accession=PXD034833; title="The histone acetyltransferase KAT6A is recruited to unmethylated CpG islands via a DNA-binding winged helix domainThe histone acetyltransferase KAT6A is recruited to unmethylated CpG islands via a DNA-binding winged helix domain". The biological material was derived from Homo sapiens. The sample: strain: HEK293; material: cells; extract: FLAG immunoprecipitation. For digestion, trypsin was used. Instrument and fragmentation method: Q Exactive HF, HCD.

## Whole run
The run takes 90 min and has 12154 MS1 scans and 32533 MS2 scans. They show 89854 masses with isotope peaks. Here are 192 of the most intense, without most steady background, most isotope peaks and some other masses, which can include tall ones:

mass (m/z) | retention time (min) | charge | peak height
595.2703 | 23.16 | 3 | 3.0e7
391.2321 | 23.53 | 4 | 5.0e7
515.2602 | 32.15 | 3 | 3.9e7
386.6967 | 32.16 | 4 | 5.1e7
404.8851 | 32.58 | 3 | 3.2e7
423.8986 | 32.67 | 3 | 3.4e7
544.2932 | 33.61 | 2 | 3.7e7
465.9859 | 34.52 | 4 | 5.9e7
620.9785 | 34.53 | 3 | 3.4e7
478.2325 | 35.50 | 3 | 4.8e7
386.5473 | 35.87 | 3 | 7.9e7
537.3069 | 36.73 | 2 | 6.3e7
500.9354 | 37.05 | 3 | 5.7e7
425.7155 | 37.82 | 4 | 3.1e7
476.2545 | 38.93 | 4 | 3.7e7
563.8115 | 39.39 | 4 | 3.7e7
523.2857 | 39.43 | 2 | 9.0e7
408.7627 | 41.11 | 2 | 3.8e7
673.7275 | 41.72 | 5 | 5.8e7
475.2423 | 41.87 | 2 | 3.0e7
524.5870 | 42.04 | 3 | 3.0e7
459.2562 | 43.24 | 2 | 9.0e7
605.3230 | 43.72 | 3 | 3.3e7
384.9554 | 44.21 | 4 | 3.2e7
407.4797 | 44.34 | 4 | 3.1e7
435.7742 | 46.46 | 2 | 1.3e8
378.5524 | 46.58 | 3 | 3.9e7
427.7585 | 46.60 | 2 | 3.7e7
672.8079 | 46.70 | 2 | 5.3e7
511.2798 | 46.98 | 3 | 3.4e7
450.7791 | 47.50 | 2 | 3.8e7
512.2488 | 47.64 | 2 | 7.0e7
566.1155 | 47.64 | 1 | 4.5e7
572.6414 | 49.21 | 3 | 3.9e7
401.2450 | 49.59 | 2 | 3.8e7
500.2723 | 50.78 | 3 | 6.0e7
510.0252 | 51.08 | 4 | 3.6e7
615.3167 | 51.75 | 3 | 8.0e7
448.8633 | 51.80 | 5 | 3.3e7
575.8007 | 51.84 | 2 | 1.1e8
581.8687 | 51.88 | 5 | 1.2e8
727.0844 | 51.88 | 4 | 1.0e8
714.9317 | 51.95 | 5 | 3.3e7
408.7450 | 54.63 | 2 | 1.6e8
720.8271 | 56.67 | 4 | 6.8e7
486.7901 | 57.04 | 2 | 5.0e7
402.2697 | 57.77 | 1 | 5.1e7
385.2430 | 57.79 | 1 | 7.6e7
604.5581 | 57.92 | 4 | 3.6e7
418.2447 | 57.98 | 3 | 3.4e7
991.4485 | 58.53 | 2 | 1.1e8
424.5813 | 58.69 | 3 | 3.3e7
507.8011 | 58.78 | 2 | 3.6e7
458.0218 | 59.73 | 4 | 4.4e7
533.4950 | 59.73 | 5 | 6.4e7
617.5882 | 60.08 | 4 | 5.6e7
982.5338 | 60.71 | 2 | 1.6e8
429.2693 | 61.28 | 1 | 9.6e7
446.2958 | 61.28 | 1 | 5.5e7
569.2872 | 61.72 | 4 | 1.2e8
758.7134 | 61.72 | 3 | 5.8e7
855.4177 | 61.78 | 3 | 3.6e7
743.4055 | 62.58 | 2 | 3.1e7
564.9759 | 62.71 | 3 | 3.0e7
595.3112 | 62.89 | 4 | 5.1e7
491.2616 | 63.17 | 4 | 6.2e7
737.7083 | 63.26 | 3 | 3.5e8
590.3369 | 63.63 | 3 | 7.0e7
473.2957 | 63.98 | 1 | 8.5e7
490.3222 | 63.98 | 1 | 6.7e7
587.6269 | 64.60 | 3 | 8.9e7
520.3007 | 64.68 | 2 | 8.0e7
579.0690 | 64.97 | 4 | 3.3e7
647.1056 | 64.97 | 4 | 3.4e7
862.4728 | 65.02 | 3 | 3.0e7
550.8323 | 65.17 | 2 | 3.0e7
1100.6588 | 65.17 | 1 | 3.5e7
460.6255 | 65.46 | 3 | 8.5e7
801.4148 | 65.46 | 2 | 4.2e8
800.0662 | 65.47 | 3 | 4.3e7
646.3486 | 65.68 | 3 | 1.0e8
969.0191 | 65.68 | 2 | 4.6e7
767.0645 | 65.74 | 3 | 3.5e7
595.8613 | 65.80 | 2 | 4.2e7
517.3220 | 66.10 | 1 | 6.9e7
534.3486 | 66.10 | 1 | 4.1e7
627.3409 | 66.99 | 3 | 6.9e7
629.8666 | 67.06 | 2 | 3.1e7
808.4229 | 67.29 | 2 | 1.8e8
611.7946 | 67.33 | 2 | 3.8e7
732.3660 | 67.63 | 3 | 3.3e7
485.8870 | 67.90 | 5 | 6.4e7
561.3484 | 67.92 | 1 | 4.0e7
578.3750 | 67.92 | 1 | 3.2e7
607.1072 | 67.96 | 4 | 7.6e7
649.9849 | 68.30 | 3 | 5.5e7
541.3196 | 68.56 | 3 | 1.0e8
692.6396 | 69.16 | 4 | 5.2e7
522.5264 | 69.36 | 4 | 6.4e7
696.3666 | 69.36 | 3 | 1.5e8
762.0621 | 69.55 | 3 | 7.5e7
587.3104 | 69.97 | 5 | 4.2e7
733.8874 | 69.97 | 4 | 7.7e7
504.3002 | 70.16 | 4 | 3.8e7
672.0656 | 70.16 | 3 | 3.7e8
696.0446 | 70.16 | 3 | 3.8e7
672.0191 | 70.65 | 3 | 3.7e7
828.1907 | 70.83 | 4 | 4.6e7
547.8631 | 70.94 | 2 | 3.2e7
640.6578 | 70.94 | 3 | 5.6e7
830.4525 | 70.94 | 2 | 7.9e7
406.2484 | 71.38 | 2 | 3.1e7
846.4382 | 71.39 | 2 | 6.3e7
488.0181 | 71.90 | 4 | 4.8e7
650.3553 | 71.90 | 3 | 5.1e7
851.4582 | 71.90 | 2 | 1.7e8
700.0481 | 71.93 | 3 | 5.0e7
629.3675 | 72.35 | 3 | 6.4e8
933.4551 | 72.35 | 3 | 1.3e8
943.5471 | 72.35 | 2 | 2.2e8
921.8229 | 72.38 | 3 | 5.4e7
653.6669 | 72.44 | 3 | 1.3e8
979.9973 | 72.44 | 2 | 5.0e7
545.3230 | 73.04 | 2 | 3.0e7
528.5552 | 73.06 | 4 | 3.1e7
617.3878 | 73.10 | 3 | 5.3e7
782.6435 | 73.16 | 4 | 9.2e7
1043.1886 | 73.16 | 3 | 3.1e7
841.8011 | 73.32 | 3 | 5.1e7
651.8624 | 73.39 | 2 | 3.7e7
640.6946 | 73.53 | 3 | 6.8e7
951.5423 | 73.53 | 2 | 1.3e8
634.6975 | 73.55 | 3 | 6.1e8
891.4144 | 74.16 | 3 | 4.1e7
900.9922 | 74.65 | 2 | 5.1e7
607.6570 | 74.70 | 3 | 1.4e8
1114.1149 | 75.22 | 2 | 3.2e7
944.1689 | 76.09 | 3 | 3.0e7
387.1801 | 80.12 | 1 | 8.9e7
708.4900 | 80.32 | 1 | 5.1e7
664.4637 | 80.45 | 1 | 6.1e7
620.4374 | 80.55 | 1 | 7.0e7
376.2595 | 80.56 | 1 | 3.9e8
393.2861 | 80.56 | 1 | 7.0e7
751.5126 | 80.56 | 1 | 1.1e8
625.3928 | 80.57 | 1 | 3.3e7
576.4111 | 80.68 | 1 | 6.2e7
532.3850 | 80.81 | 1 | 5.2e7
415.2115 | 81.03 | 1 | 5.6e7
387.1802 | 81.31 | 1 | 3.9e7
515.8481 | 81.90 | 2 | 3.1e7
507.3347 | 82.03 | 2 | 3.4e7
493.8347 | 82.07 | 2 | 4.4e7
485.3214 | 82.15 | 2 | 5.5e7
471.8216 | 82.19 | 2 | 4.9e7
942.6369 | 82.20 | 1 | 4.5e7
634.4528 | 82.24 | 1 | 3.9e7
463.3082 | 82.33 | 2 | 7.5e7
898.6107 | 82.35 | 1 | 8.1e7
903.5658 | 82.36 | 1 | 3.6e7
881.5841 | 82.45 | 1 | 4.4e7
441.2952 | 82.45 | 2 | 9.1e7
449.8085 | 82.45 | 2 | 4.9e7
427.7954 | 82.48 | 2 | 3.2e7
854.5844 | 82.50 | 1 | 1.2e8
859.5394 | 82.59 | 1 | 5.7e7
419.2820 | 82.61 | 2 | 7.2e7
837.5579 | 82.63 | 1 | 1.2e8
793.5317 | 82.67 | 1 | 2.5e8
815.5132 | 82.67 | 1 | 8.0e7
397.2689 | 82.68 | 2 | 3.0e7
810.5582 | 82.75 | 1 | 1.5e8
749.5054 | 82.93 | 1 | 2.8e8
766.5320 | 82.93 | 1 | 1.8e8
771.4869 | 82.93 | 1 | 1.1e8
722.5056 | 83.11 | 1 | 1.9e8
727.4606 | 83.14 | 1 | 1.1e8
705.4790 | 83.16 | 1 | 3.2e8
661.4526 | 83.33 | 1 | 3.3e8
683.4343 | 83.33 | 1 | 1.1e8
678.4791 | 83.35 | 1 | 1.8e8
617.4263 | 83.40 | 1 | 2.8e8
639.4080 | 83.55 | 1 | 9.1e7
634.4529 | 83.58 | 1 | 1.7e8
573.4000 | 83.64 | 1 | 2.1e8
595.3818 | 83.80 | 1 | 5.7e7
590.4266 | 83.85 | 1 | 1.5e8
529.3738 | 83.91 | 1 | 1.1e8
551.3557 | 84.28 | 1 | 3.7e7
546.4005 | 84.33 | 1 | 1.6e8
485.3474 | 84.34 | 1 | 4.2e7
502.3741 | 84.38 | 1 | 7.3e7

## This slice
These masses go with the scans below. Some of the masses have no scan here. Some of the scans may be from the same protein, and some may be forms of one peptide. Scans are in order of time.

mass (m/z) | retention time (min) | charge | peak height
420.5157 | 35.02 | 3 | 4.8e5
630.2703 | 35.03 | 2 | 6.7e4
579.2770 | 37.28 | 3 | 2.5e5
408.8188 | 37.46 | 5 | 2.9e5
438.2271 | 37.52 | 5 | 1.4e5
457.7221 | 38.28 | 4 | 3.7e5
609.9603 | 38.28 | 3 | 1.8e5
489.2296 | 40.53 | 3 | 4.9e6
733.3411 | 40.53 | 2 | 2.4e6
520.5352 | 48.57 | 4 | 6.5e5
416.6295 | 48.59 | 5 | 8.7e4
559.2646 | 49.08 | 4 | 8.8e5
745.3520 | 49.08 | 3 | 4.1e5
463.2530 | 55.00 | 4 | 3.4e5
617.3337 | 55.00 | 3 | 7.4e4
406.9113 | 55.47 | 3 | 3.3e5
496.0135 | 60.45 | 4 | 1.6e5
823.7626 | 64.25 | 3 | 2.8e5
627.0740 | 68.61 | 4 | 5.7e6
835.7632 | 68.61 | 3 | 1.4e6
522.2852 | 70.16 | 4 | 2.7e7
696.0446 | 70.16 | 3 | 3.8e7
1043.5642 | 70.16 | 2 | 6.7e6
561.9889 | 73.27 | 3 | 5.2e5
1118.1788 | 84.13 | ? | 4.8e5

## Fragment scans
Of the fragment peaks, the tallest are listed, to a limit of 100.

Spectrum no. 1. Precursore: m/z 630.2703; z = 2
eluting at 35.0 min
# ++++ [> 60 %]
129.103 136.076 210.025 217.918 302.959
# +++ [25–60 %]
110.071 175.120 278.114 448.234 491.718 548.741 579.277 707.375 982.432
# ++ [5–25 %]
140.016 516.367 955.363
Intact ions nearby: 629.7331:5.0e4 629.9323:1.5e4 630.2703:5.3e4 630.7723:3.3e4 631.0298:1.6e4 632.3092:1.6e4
Marked peaks: {"136.076": "imm(Y)", "175.120": "y1", "278.114": "b2", "448.234": "y3", "491.718": "y7^2", "548.741": "y8^2", "579.277": "y4", "707.375": "y5", "982.432": "y7"}
Proposed peptide: YNC[+57.0215]DKMIC[+57.0215]R
Confidence: 0.99
Source protein: Ubiquitin-ribosomal protein eL40 fusion protein (UBA52, P62987)

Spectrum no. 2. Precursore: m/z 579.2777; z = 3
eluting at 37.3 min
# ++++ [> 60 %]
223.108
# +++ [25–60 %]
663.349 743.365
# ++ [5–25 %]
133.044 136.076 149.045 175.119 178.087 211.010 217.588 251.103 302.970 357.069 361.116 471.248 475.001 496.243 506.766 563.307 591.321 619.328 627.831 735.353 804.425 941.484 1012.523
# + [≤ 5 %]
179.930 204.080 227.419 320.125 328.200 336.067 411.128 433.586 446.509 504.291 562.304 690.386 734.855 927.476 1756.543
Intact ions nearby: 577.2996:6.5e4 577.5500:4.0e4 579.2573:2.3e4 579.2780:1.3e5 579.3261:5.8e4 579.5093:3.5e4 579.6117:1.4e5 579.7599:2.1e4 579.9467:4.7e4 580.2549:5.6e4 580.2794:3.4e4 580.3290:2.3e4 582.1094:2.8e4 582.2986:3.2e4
Marked peaks: {"133.044": "imm(C(cam))", "136.076": "imm(Y)", "175.119": "y1", "223.108": "a2", "251.103": "b2", "361.116": "internal-C[+57.0215]AE", "411.128": "b3", "471.248": "y8^2", "504.291": "y4", "506.766": "y9^2", "563.307": "y10^2", "591.321": "y5", "627.831": "y11^2", "663.349": "y12^2", "690.386": "y6", "734.855": "y13-NH3^2", "743.365": "y13^2", "804.425": "y7", "941.484": "y8", "1012.523": "y9"}
Proposed peptide: SYC[+57.0215]AEIAHNVSSKNR
Confidence: 0.99
Source protein: Large ribosomal subunit protein eL32 (RPL32, P62910)

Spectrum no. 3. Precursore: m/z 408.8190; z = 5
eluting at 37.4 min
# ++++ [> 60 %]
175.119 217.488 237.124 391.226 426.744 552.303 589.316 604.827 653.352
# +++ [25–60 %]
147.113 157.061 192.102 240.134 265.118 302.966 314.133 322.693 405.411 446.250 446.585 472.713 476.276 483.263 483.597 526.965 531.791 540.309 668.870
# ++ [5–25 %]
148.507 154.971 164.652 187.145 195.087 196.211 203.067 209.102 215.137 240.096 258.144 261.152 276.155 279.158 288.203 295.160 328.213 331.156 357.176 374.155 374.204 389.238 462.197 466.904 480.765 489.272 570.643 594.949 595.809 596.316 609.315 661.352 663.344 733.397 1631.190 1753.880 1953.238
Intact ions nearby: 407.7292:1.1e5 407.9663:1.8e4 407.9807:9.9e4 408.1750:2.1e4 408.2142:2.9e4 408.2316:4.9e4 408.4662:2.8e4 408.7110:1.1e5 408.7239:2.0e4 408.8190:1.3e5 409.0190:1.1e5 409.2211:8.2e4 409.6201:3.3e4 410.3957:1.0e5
Marked peaks: {"175.119": "y1", "261.152": "y6^3", "314.133": "b3-NH3", "322.693": "y5^2", "331.156": "b3", "357.176": "internal-EQV", "391.226": "y6^2", "405.411": "precursor-NH3^5", "426.744": "y7^2", "446.250": "y11^3", "446.585": "y11^3 13C", "462.197": "b4", "476.276": "y8^2", "489.272": "y12^3", "526.965": "y13^3", "531.791": "y9-NH3^2", "540.309": "y9^2", "570.643": "y14^3", "596.316": "y10-NH3^2", "604.827": "y10^2", "668.870": "y11^2", "733.397": "y12^2"}
Proposed peptide: KSDMLEKEQVAHIRAER
Confidence: 0.99
Source protein: Serine/threonine-protein kinase 38-like (STK38L, Q9Y2H1)

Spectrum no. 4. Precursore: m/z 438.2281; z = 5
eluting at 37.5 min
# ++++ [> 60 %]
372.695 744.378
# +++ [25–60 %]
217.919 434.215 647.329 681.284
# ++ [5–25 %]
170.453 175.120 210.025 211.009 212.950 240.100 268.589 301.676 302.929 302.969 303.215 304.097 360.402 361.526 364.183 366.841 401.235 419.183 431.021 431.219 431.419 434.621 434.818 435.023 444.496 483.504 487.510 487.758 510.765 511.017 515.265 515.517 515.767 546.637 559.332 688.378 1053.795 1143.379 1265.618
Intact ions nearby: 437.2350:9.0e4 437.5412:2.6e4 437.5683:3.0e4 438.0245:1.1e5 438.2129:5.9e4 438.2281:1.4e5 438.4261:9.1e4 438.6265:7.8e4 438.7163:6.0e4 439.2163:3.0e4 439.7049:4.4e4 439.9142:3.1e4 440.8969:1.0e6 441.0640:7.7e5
Marked peaks: -
Proposed peptide: no peptide assigned

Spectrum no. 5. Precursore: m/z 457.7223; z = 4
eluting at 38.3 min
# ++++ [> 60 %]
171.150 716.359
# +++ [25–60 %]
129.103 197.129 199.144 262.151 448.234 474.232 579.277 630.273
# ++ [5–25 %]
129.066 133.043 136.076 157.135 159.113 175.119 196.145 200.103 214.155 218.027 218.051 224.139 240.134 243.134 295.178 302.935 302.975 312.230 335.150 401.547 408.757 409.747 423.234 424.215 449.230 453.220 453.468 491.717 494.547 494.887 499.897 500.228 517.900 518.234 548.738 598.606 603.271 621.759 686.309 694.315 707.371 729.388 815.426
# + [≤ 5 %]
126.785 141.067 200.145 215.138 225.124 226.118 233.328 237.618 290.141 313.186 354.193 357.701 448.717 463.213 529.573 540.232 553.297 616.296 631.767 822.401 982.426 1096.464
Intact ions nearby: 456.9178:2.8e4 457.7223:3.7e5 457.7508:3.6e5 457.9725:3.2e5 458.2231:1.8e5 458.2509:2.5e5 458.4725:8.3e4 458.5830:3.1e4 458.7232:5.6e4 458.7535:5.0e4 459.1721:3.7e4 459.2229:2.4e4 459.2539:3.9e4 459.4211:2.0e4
Compared with scan 1, the neutral mass is about 568.33 Da heavier. Shared peaks include scan 1's y1, y3, y4, y5, y7, y7^2 and y8^2.
Marked peaks: {"133.043": "imm(C(cam))", "136.076": "imm(Y)", "175.119": "y1", "214.155": "a2", "224.139": "b2-H2O", "225.124": "b2-NH3", "290.141": "y4^2", "295.178": "b3-H2O", "313.186": "b3", "335.150": "y2", "354.193": "y5^2", "357.701": "b6-H2O^2", "423.234": "b4-H2O", "424.215": "b4-NH3", "448.234": "y3", "453.220": "precursor-H2O^4", "453.468": "precursor-NH3^4", "463.213": "y10^3", "491.717": "y7^2", "529.573": "y12^3", "540.232": "y8-NH3^2", "548.738": "y8^2", "579.277": "y4", "616.296": "b10-H2O^2", "621.759": "y9-NH3^2", "630.273": "y9^2", "694.315": "y10^2", "707.371": "y5", "822.401": "y6", "982.426": "y7", "1096.464": "y8"}
Proposed peptide: QLAQKYNC[+57.0215]DKMIC[+57.0215]R
Confidence: 0.99
Source protein: Ubiquitin-ribosomal protein eL40 fusion protein (UBA52, P62987)

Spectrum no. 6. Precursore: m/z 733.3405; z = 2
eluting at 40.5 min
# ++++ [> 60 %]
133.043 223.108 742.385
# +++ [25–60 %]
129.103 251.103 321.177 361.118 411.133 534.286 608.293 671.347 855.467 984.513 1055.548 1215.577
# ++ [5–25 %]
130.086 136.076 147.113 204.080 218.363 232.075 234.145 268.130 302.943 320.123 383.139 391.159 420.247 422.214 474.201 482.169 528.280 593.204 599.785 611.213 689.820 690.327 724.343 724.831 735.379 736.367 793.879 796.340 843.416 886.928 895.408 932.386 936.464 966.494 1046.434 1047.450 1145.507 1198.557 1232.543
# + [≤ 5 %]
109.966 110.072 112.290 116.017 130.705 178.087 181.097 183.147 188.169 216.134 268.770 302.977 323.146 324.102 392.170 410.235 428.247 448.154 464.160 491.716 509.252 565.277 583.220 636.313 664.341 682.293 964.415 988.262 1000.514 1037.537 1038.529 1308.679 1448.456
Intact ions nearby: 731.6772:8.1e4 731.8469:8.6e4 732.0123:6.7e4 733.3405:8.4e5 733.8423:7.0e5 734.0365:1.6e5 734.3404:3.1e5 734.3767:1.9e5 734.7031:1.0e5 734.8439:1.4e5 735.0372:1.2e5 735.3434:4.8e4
Compared with scan 2, the neutral mass is about 270.14 Da lighter. Recurring here: scan 2's b2 and b3. Shifted by that mass: that scan's y4 to 234.145 (y2 here), y5 to 321.177 (y3 here), y6 to 420.247 (y4 here), y7 to 534.286 (y5 here), y8 to 671.347 (y6 here).
Marked peaks: {"110.072": "imm(H)", "129.103": "y1-H2O", "130.086": "y1-NH3", "133.043": "imm(C(cam))", "136.076": "imm(Y)", "147.113": "y1", "204.080": "internal-C[+57.0215]A-CO", "216.134": "y2-H2O", "223.108": "a2", "232.075": "internal-C[+57.0215]A", "234.145": "y2", "251.103": "b2", "321.177": "y3", "323.146": "internal-AHN", "324.102": "internal-YC[+57.0215]", "361.118": "internal-C[+57.0215]AE", "383.139": "a3", "411.133": "b3", "420.247": "y4", "422.214": "internal-AHNV", "464.160": "b4-H2O", "474.201": "internal-C[+57.0215]AEI", "482.169": "b4", "528.280": "y10^2", "534.286": "y5", "583.220": "a5", "593.204": "b5-H2O", "599.785": "y11-NH3^2", "608.293": "y11^2", "611.213": "b5", "671.347": "y6", "689.820": "y12^2", "690.327": "y12^2 13C", "724.343": "precursor-H2O^2", "724.831": "precursor-NH3^2", "742.385": "y7", "855.467": "y8", "932.386": "b8", "966.494": "y9-H2O", "984.513": "y9", "1037.537": "y10-H2O", "1038.529": "y10-NH3", "1046.434": "b9", "1055.548": "y10", "1145.507": "b10", "1198.557": "y11-NH3", "1215.577": "y11", "1232.543": "b11"}
Proposed peptide: SYC[+57.0215]AEIAHNVSSK
Confidence: 0.99
Source protein: Large ribosomal subunit protein eL32 (RPL32, P62910)

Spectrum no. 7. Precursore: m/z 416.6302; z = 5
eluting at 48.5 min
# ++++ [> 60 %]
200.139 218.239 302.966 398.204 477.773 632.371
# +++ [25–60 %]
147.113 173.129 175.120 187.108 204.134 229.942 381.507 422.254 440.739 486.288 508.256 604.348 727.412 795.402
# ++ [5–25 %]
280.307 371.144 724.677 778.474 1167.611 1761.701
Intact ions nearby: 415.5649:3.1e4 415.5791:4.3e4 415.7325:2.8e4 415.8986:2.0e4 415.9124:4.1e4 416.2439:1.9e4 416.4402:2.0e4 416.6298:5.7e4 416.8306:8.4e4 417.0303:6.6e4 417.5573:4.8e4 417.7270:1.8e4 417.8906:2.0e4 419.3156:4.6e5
Marked peaks: {"147.113": "y1", "187.108": "y2-NH3", "204.134": "y2", "398.204": "b7^2", "422.254": "y7^2", "477.773": "y8-NH3^2", "486.288": "y8^2", "795.402": "b7"}
Proposed peptide: IAKTHEDIEAQIREIQGK
Confidence: 0.90
Source protein: Splicing factor 3B subunit 1 (SF3B1, O75533)

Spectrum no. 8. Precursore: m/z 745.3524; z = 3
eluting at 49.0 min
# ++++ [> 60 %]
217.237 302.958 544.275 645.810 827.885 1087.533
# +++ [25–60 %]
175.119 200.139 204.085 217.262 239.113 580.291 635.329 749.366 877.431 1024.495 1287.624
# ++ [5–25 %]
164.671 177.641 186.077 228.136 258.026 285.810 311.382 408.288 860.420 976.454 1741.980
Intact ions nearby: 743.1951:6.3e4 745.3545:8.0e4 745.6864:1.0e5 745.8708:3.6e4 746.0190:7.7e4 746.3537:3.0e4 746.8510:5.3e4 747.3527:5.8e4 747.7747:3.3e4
Marked peaks: {"175.119": "y1", "200.139": "a2", "228.136": "b2", "580.291": "b5", "635.329": "y5", "749.366": "y6", "827.885": "y14^2", "860.420": "y7-NH3", "877.431": "y7", "976.454": "b9", "1024.495": "y8"}
Proposed peptide: NLTHNPPSDFSFQNMNSKR
Confidence: 0.90
Source protein: Serine/threonine-protein kinase 38-like (STK38L, Q9Y2H1)

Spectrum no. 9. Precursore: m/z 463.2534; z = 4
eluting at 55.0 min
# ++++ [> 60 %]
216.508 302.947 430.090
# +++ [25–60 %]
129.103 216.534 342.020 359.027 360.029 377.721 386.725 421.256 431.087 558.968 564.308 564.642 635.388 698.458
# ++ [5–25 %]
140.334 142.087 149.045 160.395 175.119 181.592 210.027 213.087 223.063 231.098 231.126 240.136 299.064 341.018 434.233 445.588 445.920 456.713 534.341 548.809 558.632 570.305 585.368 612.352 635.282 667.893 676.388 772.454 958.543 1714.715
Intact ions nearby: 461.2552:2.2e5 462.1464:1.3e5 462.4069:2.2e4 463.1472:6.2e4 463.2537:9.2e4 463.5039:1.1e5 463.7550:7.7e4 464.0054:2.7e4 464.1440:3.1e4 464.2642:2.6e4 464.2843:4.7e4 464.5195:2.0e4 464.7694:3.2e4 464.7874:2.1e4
Marked peaks: {"142.087": "b1", "175.119": "y1", "377.721": "y6-H2O^2", "386.725": "y6^2", "421.256": "y3", "534.341": "y4", "570.305": "y14^3", "612.352": "y10^2", "635.388": "y5", "676.388": "y11^2", "772.454": "y6", "958.543": "y8"}
Proposed peptide: [+42.0106]-VEEVQKHSVHTLVFR
Confidence: 0.98
Source protein: Pleiotropic regulator 1 (PLRG1, O43660)

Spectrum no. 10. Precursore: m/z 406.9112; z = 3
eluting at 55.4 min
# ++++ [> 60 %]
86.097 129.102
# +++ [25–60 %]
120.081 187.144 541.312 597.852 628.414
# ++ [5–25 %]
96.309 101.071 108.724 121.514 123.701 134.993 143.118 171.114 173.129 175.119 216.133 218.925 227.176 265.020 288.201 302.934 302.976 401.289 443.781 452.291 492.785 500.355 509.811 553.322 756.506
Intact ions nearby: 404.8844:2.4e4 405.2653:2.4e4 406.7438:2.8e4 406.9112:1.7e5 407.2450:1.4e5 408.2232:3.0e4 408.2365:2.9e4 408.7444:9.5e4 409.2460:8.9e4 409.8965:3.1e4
Marked peaks: {"86.097": "imm(L/I)", "101.071": "imm(Q)", "120.081": "imm(F)", "173.129": "a2", "175.119": "y1", "227.176": "internal-LL", "288.201": "y2", "401.289": "y3", "443.781": "y7-NH3^2", "452.291": "y7^2", "500.355": "y4", "509.811": "y8^2", "553.322": "y9^2", "628.414": "y5", "756.506": "y6"}
Proposed peptide: LSDFKQVLLR
Confidence: 0.99
Source protein: Cleavage and polyadenylation specificity factor subunit 2 (CPSF2, Q9P2I0)

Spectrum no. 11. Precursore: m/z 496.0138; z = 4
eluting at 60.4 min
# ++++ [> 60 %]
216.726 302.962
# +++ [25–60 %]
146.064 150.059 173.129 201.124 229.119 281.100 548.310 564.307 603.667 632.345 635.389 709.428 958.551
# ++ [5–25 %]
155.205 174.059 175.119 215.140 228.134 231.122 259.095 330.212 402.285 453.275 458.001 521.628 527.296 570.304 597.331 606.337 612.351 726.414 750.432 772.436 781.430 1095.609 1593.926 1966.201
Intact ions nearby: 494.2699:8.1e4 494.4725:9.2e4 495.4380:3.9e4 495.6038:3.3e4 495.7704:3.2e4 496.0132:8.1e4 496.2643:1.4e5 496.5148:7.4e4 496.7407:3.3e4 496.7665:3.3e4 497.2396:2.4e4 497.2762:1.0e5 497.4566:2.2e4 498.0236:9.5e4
Compared with scan 9, the neutral mass is about 131.04 Da heavier. The peaks in common include scan 9's y1, y5, y6, y8, y10^2 and y14^3.
Marked peaks: {"146.064": "a1", "174.059": "b1", "175.119": "y1", "527.296": "y13^3", "548.310": "y9^2", "570.304": "y14^3", "612.351": "y10^2", "635.389": "y5", "772.436": "y6", "781.430": "y13-H2O^2", "958.551": "y8", "1095.609": "y9"}
Proposed peptide: [+42.0106]-MVEEVQKHSVHTLVFR
Confidence: 0.85
Alternatives: MVEEVQK[+42.0106]HSVHTLVFR (0.10)
Too few site-determining ions to place the modification firmly.
Source protein: Pleiotropic regulator 1 (PLRG1, O43660)

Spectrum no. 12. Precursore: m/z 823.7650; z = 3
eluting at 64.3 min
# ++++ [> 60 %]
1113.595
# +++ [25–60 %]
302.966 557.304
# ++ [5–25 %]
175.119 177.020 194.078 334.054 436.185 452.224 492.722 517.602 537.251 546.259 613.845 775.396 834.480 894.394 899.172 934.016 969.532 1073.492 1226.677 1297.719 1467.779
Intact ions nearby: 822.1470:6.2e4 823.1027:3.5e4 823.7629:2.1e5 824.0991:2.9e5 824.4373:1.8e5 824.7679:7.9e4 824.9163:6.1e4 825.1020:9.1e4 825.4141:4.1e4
Marked peaks: {"175.119": "y1", "546.259": "y5", "557.304": "y10^2", "613.845": "y11^2", "775.396": "y7", "834.480": "y16^2", "934.016": "y18^2", "969.532": "y19^2", "1073.492": "b11", "1113.595": "y10", "1226.677": "y11", "1297.719": "y12"}
Proposed peptide: MPSESAAQSLAVALPLQTKADANR
Confidence: 0.90
Source protein: Pleiotropic regulator 1 (PLRG1, O43660)

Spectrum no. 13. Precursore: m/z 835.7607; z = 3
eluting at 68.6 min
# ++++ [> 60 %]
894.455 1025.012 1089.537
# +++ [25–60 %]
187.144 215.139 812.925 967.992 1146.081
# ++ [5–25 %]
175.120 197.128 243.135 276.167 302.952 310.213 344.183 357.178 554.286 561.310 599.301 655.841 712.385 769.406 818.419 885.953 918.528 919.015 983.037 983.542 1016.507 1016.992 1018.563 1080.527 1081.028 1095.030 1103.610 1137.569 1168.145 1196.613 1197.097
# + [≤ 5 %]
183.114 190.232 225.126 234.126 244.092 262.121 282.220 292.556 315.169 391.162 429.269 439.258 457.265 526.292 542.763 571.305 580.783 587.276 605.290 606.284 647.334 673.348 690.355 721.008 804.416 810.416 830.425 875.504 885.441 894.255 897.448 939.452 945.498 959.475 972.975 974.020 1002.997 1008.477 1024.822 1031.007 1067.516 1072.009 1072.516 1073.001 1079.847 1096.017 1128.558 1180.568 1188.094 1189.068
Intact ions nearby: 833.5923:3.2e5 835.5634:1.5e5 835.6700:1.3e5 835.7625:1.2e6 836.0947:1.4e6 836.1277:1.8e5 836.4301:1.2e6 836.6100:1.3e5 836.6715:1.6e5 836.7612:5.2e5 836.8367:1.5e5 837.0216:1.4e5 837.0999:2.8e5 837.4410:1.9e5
Marked peaks: {"175.120": "y1", "187.144": "a2", "197.128": "b2-H2O", "215.139": "b2", "234.126": "internal-NF-CO", "243.135": "internal-LE", "244.092": "internal-EN", "262.121": "internal-NF", "276.167": "y2", "310.213": "b3-H2O", "315.169": "internal-SNL", "344.183": "internal-TLE", "357.178": "internal-LEN", "391.162": "internal-ENF", "429.269": "a4", "439.258": "b4-H2O", "457.265": "b4", "542.763": "y8^2", "554.286": "b5-NH3", "561.310": "y4", "571.305": "b5", "599.301": "y9^2", "647.334": "y10-NH3^2", "655.841": "y10^2", "690.355": "y5", "712.385": "y11^2", "769.406": "y12^2", "804.416": "y13-NH3^2", "812.925": "y13^2", "885.441": "y14-H2O^2", "885.953": "y14-NH3^2", "894.455": "y14^2", "959.475": "y15-NH3^2", "967.992": "y15^2", "972.975": "b16^2", "1016.507": "y16-NH3^2", "1025.012": "y16^2", "1080.527": "y17-H2O^2", "1081.028": "y17-NH3^2", "1089.537": "y17^2", "1137.569": "y18-NH3^2", "1146.081": "y18^2", "1180.568": "y9-NH3", "1188.094": "y19-NH3^2", "1196.613": "y19^2"}
Proposed peptide: LTLENFYSNLILQHEERETR
Confidence: 0.99
Source protein: Serine/threonine-protein kinase 38-like (STK38L, Q9Y2H1)

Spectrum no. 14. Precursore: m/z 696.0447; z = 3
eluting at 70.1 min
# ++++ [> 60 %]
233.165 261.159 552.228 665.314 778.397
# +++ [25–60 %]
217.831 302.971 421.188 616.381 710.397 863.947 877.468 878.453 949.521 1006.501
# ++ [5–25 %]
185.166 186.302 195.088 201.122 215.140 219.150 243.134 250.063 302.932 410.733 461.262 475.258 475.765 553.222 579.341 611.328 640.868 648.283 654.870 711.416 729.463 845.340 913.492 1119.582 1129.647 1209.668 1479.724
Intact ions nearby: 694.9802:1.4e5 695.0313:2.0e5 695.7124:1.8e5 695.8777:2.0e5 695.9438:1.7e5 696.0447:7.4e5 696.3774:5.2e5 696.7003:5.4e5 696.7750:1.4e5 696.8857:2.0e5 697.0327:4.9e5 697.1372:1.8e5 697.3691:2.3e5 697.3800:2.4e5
Marked peaks: {"215.140": "internal-EL-CO", "233.165": "a2", "243.134": "internal-EL", "261.159": "b2", "421.188": "y3", "475.258": "b8-H2O^2", "475.765": "b8-NH3^2", "552.228": "y4", "611.328": "b5", "648.283": "y5-NH3", "654.870": "b11^2", "665.314": "y5", "710.397": "b6", "711.416": "b12^2", "778.397": "y6", "863.947": "y14^2", "877.468": "y7", "913.492": "b15^2", "949.521": "b8-H2O", "1006.501": "y8", "1119.582": "y9", "1209.668": "b10"}
Proposed peptide: FLVHNVKELEVLLMC[+57.0215]NK
Confidence: 0.99
Source protein: Large ribosomal subunit protein eL32 (RPL32, P62910)

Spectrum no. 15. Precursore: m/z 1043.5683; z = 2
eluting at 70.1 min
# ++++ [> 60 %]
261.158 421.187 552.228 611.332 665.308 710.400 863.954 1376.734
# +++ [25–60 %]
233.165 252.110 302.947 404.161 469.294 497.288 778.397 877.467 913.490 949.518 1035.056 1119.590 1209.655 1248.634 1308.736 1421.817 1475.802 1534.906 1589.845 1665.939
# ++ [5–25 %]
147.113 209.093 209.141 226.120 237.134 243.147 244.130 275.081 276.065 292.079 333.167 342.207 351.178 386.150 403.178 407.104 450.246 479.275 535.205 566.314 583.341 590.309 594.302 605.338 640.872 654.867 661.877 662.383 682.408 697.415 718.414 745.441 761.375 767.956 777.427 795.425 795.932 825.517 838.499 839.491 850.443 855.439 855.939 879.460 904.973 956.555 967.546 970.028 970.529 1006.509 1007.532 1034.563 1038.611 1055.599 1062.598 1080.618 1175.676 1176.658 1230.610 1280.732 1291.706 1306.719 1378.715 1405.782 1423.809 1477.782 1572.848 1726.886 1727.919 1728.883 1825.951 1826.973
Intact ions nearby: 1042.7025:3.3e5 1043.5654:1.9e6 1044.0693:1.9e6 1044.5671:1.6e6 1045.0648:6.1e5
The same neutral mass as scan 14, at another charge and at about the same time. The peaks in common include scan 14's y3, y4, y5, y6, y7, y8, y9 and y14^2.
Marked peaks: {"147.113": "y1", "209.141": "internal-VH-CO", "233.165": "a2", "237.134": "internal-VH", "243.147": "b2-H2O", "244.130": "y2-NH3", "252.110": "internal-HN", "261.158": "b2", "275.081": "internal-C[+57.0215]N", "292.079": "internal-MC[+57.0215]", "351.178": "internal-VHN", "403.178": "y3-H2O", "404.161": "y3-NH3", "421.187": "y3", "450.246": "internal-VHNV", "469.294": "a4", "479.275": "b4-H2O", "497.288": "b4", "535.205": "y4-NH3", "552.228": "y4", "594.302": "b5-NH3", "605.338": "b10^2", "611.332": "b5", "654.867": "b11^2", "665.308": "y5", "682.408": "a6", "710.400": "b6", "761.375": "y6-NH3", "767.956": "b13^2", "778.397": "y6", "795.425": "y13^2", "795.932": "y13^2 13C", "838.499": "b7", "855.439": "y14-NH3^2", "855.939": "y14-NH3^2 13C", "863.954": "y14^2", "877.467": "y7", "904.973": "b15-NH3^2", "913.490": "b15^2", "949.518": "b8-H2O", "967.546": "b8", "970.028": "y16^2", "970.529": "y16^2 13C", "1006.509": "y8", "1034.563": "precursor-H2O^2", "1035.056": "precursor-NH3^2", "1062.598": "b9-H2O", "1080.618": "b9", "1119.590": "y9", "1209.655": "b10", "1230.610": "y10-H2O", "1248.634": "y10", "1280.732": "a11", "1291.706": "b11-NH3", "1308.736": "b11", "1376.734": "y11", "1421.817": "b12", "1475.802": "y12", "1534.906": "b13", "1589.845": "y13", "1665.939": "b14", "1726.886": "y14"}
Proposed peptide: FLVHNVKELEVLLMC[+57.0215]NK
Confidence: 0.99
Source protein: Large ribosomal subunit protein eL32 (RPL32, P62910)

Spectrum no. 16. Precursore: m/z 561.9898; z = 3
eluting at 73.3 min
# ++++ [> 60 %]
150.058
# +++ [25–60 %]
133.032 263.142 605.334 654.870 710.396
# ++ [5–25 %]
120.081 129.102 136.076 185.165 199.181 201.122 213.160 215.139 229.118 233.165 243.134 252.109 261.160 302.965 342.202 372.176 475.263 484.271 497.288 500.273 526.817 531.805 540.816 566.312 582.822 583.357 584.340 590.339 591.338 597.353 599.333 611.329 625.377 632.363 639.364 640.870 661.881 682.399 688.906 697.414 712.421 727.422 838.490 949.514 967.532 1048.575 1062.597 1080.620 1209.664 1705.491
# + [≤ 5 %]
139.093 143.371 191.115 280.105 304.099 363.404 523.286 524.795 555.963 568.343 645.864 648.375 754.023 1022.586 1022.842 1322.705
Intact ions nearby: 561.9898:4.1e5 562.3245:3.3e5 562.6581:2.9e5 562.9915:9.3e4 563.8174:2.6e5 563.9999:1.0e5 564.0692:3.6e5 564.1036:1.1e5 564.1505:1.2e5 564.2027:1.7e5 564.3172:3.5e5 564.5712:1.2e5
Compared with scan 14, this peptide measures about 402.16 Da lighter. The peaks in common include scan 14's b2, b5, b6, b10 and b11^2. Shifted by that mass: that scan's y4 to 150.058 (y1 here), y5 to 263.142 (y2 here).
Marked peaks: {"120.081": "imm(F)", "150.058": "y1", "185.165": "internal-LV-CO", "201.122": "internal-EV-CO", "213.160": "internal-LV", "215.139": "internal-EL-CO", "229.118": "internal-EV", "233.165": "a2", "243.134": "internal-EL", "252.109": "internal-HN", "261.160": "b2", "263.142": "y2", "342.202": "internal-LEV", "372.176": "internal-ELE", "475.263": "b8-H2O^2", "484.271": "b8^2", "497.288": "b4", "500.273": "internal-KELE", "531.805": "b9-H2O^2", "540.816": "b9^2", "605.334": "b10^2", "611.329": "b5", "645.864": "b11-H2O^2", "654.870": "b11^2", "682.399": "a6", "710.396": "b6", "838.490": "b7", "949.514": "b8-H2O", "967.532": "b8", "1062.597": "b9-H2O", "1080.620": "b9", "1209.664": "b10"}
Proposed peptide: FLVHNVKELEVLLM
Confidence: 0.99
Source protein: Large ribosomal subunit protein eL32 (RPL32, P62910)

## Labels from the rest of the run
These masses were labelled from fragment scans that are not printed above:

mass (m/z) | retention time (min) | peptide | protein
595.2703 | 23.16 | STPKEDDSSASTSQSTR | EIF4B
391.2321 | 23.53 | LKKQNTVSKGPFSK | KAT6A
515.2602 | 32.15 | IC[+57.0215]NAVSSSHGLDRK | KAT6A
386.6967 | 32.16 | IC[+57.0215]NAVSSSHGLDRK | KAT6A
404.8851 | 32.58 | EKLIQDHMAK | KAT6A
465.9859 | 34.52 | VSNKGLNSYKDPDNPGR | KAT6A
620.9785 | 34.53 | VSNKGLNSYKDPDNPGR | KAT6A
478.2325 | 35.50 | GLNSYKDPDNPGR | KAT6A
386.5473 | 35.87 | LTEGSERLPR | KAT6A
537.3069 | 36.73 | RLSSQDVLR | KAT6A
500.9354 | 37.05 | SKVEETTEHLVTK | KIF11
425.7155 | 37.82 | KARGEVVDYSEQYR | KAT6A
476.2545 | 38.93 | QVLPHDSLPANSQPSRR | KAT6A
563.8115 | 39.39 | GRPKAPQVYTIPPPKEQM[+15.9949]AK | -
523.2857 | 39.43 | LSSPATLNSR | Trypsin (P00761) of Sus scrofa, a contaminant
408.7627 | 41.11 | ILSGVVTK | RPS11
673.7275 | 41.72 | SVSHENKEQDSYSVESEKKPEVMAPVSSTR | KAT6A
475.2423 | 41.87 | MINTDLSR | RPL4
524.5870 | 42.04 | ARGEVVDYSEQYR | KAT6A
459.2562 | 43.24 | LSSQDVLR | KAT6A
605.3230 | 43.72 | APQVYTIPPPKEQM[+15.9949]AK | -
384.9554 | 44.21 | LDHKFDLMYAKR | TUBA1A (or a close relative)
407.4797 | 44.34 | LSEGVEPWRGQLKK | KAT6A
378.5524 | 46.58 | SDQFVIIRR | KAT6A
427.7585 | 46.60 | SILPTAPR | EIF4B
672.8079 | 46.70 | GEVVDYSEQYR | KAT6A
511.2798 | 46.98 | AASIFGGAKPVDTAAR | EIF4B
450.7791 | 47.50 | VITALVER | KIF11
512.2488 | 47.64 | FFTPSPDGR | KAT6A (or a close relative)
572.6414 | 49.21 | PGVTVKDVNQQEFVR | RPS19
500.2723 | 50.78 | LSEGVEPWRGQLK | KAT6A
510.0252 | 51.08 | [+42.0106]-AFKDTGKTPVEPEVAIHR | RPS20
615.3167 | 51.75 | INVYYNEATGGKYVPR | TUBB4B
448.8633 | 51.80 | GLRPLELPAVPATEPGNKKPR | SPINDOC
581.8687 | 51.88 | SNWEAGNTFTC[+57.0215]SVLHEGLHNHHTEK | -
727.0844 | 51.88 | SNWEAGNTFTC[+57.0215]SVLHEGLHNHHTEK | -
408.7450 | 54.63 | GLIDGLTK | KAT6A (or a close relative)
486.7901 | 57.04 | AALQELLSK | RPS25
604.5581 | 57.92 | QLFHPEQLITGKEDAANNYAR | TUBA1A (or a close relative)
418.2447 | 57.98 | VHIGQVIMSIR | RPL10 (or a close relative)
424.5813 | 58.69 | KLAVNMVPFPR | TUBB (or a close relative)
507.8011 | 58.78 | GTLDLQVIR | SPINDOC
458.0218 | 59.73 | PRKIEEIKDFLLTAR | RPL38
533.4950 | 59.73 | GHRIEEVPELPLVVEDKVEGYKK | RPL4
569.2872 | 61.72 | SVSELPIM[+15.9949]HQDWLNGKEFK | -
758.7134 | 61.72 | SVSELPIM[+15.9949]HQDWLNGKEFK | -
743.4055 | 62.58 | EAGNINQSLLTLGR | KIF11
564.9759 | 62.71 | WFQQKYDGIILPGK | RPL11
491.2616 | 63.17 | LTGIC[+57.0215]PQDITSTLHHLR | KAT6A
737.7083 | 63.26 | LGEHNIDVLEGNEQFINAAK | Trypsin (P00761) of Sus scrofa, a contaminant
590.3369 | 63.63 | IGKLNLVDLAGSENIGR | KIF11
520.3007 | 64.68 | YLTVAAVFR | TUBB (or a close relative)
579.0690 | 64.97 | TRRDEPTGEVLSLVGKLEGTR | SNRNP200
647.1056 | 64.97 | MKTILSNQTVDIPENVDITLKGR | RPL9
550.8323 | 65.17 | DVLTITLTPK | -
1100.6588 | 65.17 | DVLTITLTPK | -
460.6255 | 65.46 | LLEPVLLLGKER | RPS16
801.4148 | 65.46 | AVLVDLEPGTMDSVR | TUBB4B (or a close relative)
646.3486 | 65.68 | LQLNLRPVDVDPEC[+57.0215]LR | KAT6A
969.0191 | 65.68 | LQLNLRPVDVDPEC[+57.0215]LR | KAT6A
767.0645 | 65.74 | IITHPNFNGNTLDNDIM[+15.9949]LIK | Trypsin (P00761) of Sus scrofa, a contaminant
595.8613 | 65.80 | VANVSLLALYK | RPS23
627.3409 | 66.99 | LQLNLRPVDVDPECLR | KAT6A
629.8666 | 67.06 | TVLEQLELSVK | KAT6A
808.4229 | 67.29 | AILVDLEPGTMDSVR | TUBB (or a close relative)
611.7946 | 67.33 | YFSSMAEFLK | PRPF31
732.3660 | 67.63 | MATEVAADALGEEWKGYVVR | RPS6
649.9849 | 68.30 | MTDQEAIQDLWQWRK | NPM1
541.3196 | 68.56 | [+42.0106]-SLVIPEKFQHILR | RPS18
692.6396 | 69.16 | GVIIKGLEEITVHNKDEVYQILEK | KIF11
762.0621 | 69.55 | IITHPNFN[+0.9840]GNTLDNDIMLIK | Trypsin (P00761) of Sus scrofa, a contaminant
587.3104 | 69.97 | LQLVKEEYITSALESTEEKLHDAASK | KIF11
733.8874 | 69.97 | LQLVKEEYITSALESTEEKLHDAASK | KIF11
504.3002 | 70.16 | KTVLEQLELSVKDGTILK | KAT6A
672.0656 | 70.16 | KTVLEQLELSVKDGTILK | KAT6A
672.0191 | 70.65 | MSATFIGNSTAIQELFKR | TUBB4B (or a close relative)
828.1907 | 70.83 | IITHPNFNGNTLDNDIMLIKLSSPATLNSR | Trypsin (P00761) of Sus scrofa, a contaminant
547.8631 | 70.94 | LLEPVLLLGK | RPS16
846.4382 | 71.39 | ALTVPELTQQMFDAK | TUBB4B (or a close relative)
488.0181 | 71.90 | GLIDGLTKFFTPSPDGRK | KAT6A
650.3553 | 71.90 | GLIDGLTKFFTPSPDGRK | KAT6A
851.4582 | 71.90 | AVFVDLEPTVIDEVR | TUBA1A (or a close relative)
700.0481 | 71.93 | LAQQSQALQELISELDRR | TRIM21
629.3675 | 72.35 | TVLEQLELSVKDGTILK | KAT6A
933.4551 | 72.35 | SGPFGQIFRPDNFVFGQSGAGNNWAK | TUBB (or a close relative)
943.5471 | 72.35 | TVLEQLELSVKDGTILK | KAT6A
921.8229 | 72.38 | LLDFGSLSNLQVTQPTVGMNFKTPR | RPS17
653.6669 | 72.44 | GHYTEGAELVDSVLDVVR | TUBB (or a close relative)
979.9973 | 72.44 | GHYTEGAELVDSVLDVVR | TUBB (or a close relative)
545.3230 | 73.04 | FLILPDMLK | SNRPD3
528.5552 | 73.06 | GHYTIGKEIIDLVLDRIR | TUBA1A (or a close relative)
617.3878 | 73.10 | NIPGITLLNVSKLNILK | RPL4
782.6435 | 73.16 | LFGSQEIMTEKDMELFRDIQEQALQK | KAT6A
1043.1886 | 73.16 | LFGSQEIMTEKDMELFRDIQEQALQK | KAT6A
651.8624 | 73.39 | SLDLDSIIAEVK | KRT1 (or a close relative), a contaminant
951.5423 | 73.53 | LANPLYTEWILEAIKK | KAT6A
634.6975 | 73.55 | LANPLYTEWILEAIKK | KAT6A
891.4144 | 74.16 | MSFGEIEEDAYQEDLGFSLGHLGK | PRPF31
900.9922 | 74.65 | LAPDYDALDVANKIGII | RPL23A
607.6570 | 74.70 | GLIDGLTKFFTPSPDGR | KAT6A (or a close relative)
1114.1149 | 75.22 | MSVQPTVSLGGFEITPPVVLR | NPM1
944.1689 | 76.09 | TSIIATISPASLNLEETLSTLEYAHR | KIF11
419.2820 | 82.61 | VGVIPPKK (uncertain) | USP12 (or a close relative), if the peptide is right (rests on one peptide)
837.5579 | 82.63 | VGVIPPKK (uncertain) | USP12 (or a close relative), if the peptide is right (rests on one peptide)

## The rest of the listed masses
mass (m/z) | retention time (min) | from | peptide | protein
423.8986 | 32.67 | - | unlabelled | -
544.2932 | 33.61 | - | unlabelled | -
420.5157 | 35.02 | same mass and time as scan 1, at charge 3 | YNC[+57.0215]DKMIC[+57.0215]R | UBA52
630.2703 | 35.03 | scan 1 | YNC[+57.0215]DKMIC[+57.0215]R | UBA52
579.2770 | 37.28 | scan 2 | SYC[+57.0215]AEIAHNVSSKNR | RPL32
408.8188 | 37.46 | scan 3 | KSDMLEKEQVAHIRAER | STK38L
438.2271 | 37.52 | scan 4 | unlabelled | -
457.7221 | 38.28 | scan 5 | QLAQKYNC[+57.0215]DKMIC[+57.0215]R | UBA52
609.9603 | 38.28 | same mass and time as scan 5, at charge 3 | QLAQKYNC[+57.0215]DKMIC[+57.0215]R | UBA52
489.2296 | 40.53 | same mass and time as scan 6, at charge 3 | SYC[+57.0215]AEIAHNVSSK | RPL32
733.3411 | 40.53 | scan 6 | SYC[+57.0215]AEIAHNVSSK | RPL32
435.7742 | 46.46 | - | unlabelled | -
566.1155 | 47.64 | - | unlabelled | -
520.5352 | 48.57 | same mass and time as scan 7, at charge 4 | IAKTHEDIEAQIREIQGK | SF3B1
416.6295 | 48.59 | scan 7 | IAKTHEDIEAQIREIQGK | SF3B1
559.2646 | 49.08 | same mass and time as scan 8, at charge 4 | NLTHNPPSDFSFQNMNSKR | STK38L
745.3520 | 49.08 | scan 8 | NLTHNPPSDFSFQNMNSKR | STK38L
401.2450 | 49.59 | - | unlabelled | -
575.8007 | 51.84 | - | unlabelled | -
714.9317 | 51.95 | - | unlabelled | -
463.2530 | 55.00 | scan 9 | [+42.0106]-VEEVQKHSVHTLVFR | PLRG1
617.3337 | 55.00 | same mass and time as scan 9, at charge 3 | [+42.0106]-VEEVQKHSVHTLVFR | PLRG1
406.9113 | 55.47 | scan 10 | LSDFKQVLLR | CPSF2
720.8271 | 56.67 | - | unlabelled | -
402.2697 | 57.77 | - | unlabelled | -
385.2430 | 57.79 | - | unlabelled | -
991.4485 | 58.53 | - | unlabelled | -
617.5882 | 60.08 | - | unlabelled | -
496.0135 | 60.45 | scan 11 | [+42.0106]-MVEEVQKHSVHTLVFR (site uncertain) | PLRG1
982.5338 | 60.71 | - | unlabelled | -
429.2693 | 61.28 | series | probably an ethoxylated polymer, in a series 44.026 Da apart in neutral mass | -
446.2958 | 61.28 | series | probably an ethoxylated polymer, in a series 44.026 Da apart in neutral mass | -
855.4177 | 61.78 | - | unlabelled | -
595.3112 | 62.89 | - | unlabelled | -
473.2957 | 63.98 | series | probably an ethoxylated polymer, in a series 44.026 Da apart in neutral mass | -
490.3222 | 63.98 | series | probably an ethoxylated polymer, in a series 44.026 Da apart in neutral mass | -
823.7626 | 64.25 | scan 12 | MPSESAAQSLAVALPLQTKADANR | PLRG1
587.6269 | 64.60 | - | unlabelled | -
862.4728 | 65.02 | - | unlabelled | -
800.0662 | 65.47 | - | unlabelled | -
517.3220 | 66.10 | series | probably an ethoxylated polymer, in a series 44.026 Da apart in neutral mass | -
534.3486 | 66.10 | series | probably an ethoxylated polymer, in a series 44.026 Da apart in neutral mass | -
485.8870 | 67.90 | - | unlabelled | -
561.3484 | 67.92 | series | probably an ethoxylated polymer, in a series 44.026 Da apart in neutral mass | -
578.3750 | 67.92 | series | probably an ethoxylated polymer, in a series 44.026 Da apart in neutral mass | -
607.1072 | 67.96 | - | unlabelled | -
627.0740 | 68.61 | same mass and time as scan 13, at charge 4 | LTLENFYSNLILQHEERETR | STK38L
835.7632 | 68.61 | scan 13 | LTLENFYSNLILQHEERETR | STK38L
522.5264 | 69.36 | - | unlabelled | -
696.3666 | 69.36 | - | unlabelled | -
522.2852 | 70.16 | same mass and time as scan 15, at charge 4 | FLVHNVKELEVLLMC[+57.0215]NK | RPL32
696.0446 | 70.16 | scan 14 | FLVHNVKELEVLLMC[+57.0215]NK | RPL32
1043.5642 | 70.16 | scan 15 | FLVHNVKELEVLLMC[+57.0215]NK | RPL32
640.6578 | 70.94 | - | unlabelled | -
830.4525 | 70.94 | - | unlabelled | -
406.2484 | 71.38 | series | probably an ethoxylated polymer, in a series 44.026 Da apart in neutral mass | -
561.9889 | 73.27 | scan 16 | FLVHNVKELEVLLM | RPL32
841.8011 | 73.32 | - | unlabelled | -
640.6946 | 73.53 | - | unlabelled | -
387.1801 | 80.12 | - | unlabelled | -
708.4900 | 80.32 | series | probably an ethoxylated polymer, in a series 44.026 Da apart in neutral mass | -
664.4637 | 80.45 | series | probably an ethoxylated polymer, in a series 44.026 Da apart in neutral mass | -
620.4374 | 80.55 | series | probably an ethoxylated polymer, in a series 44.026 Da apart in neutral mass | -
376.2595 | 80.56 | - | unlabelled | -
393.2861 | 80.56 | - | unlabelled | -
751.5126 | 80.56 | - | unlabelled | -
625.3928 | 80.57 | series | probably an ethoxylated polymer, in a series 44.026 Da apart in neutral mass | -
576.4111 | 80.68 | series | probably an ethoxylated polymer, in a series 44.026 Da apart in neutral mass | -
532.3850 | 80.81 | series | probably an ethoxylated polymer, in a series 44.026 Da apart in neutral mass | -
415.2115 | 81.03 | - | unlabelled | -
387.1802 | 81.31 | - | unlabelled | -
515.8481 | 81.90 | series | probably an ethoxylated polymer, in a series 44.026 Da apart in neutral mass | -
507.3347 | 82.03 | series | probably an ethoxylated polymer, in a series 44.026 Da apart in neutral mass | -
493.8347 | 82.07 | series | probably an ethoxylated polymer, in a series 44.026 Da apart in neutral mass | -
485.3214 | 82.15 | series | probably an ethoxylated polymer, in a series 44.026 Da apart in neutral mass | -
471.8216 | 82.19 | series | probably an ethoxylated polymer, in a series 44.026 Da apart in neutral mass | -
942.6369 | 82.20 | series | probably an ethoxylated polymer, in a series 44.026 Da apart in neutral mass | -
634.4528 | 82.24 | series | probably an ethoxylated polymer, in a series 44.026 Da apart in neutral mass | -
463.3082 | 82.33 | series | probably an ethoxylated polymer, in a series 44.026 Da apart in neutral mass | -
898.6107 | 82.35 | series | probably an ethoxylated polymer, in a series 44.026 Da apart in neutral mass | -
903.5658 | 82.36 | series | probably an ethoxylated polymer, in a series 44.026 Da apart in neutral mass | -
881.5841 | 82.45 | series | probably an ethoxylated polymer, in a series 44.026 Da apart in neutral mass | -
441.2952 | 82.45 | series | probably an ethoxylated polymer, in a series 44.026 Da apart in neutral mass | -
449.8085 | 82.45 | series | probably an ethoxylated polymer, in a series 44.026 Da apart in neutral mass | -
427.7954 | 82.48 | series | probably an ethoxylated polymer, in a series 44.026 Da apart in neutral mass | -
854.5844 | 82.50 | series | probably an ethoxylated polymer, in a series 44.026 Da apart in neutral mass | -
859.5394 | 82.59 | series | probably an ethoxylated polymer, in a series 44.026 Da apart in neutral mass | -
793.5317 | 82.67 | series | probably an ethoxylated polymer, in a series 44.026 Da apart in neutral mass | -
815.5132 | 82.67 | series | probably an ethoxylated polymer, in a series 44.026 Da apart in neutral mass | -
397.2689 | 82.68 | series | probably an ethoxylated polymer, in a series 44.026 Da apart in neutral mass | -
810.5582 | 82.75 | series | probably an ethoxylated polymer, in a series 44.026 Da apart in neutral mass | -
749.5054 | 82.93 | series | probably an ethoxylated polymer, in a series 44.026 Da apart in neutral mass | -
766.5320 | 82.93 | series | probably an ethoxylated polymer, in a series 44.026 Da apart in neutral mass | -
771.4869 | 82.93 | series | probably an ethoxylated polymer, in a series 44.026 Da apart in neutral mass | -
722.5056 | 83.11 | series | probably an ethoxylated polymer, in a series 44.026 Da apart in neutral mass | -
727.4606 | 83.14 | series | probably an ethoxylated polymer, in a series 44.026 Da apart in neutral mass | -
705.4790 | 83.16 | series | probably an ethoxylated polymer, in a series 44.026 Da apart in neutral mass | -
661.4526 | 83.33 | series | probably an ethoxylated polymer, in a series 44.026 Da apart in neutral mass | -
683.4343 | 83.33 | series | probably an ethoxylated polymer, in a series 44.026 Da apart in neutral mass | -
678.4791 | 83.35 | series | probably an ethoxylated polymer, in a series 44.026 Da apart in neutral mass | -
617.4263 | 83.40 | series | probably an ethoxylated polymer, in a series 44.026 Da apart in neutral mass | -
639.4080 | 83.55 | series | probably an ethoxylated polymer, in a series 44.026 Da apart in neutral mass | -
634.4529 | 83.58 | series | probably an ethoxylated polymer, in a series 44.026 Da apart in neutral mass | -
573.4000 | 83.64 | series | probably an ethoxylated polymer, in a series 44.026 Da apart in neutral mass | -
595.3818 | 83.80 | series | probably an ethoxylated polymer, in a series 44.026 Da apart in neutral mass | -
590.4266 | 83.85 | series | probably an ethoxylated polymer, in a series 44.026 Da apart in neutral mass | -
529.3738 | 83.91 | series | probably an ethoxylated polymer, in a series 44.026 Da apart in neutral mass | -
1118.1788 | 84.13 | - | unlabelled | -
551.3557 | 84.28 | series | probably an ethoxylated polymer, in a series 44.026 Da apart in neutral mass | -
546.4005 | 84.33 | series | probably an ethoxylated polymer, in a series 44.026 Da apart in neutral mass | -
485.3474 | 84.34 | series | probably an ethoxylated polymer, in a series 44.026 Da apart in neutral mass | -
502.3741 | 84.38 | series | probably an ethoxylated polymer, in a series 44.026 Da apart in neutral mass | -

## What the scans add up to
- Scans 1 and 5: 2 peptides of Ubiquitin-ribosomal protein eL40 fusion protein (UBA52, P62987). These scans cover residues 84-97 of its 128 residues.
- Scans 2, 6, 14, 15 and 16: 4 peptides of Large ribosomal subunit protein eL32 (RPL32, P62910). These scans cover residues 77-108 of its 135 residues.
- Scans 3, 8 and 13: 3 peptides of Serine/threonine-protein kinase 38-like (STK38L, Q9Y2H1). These scans cover residues 26-45, 123-139 and 249-267 of its 464 residues.
- Scans 9, 11 and 12: 3 peptides of Pleiotropic regulator 1 (PLRG1, O43660). These scans cover residues 1-16 and 117-140 of its 514 residues.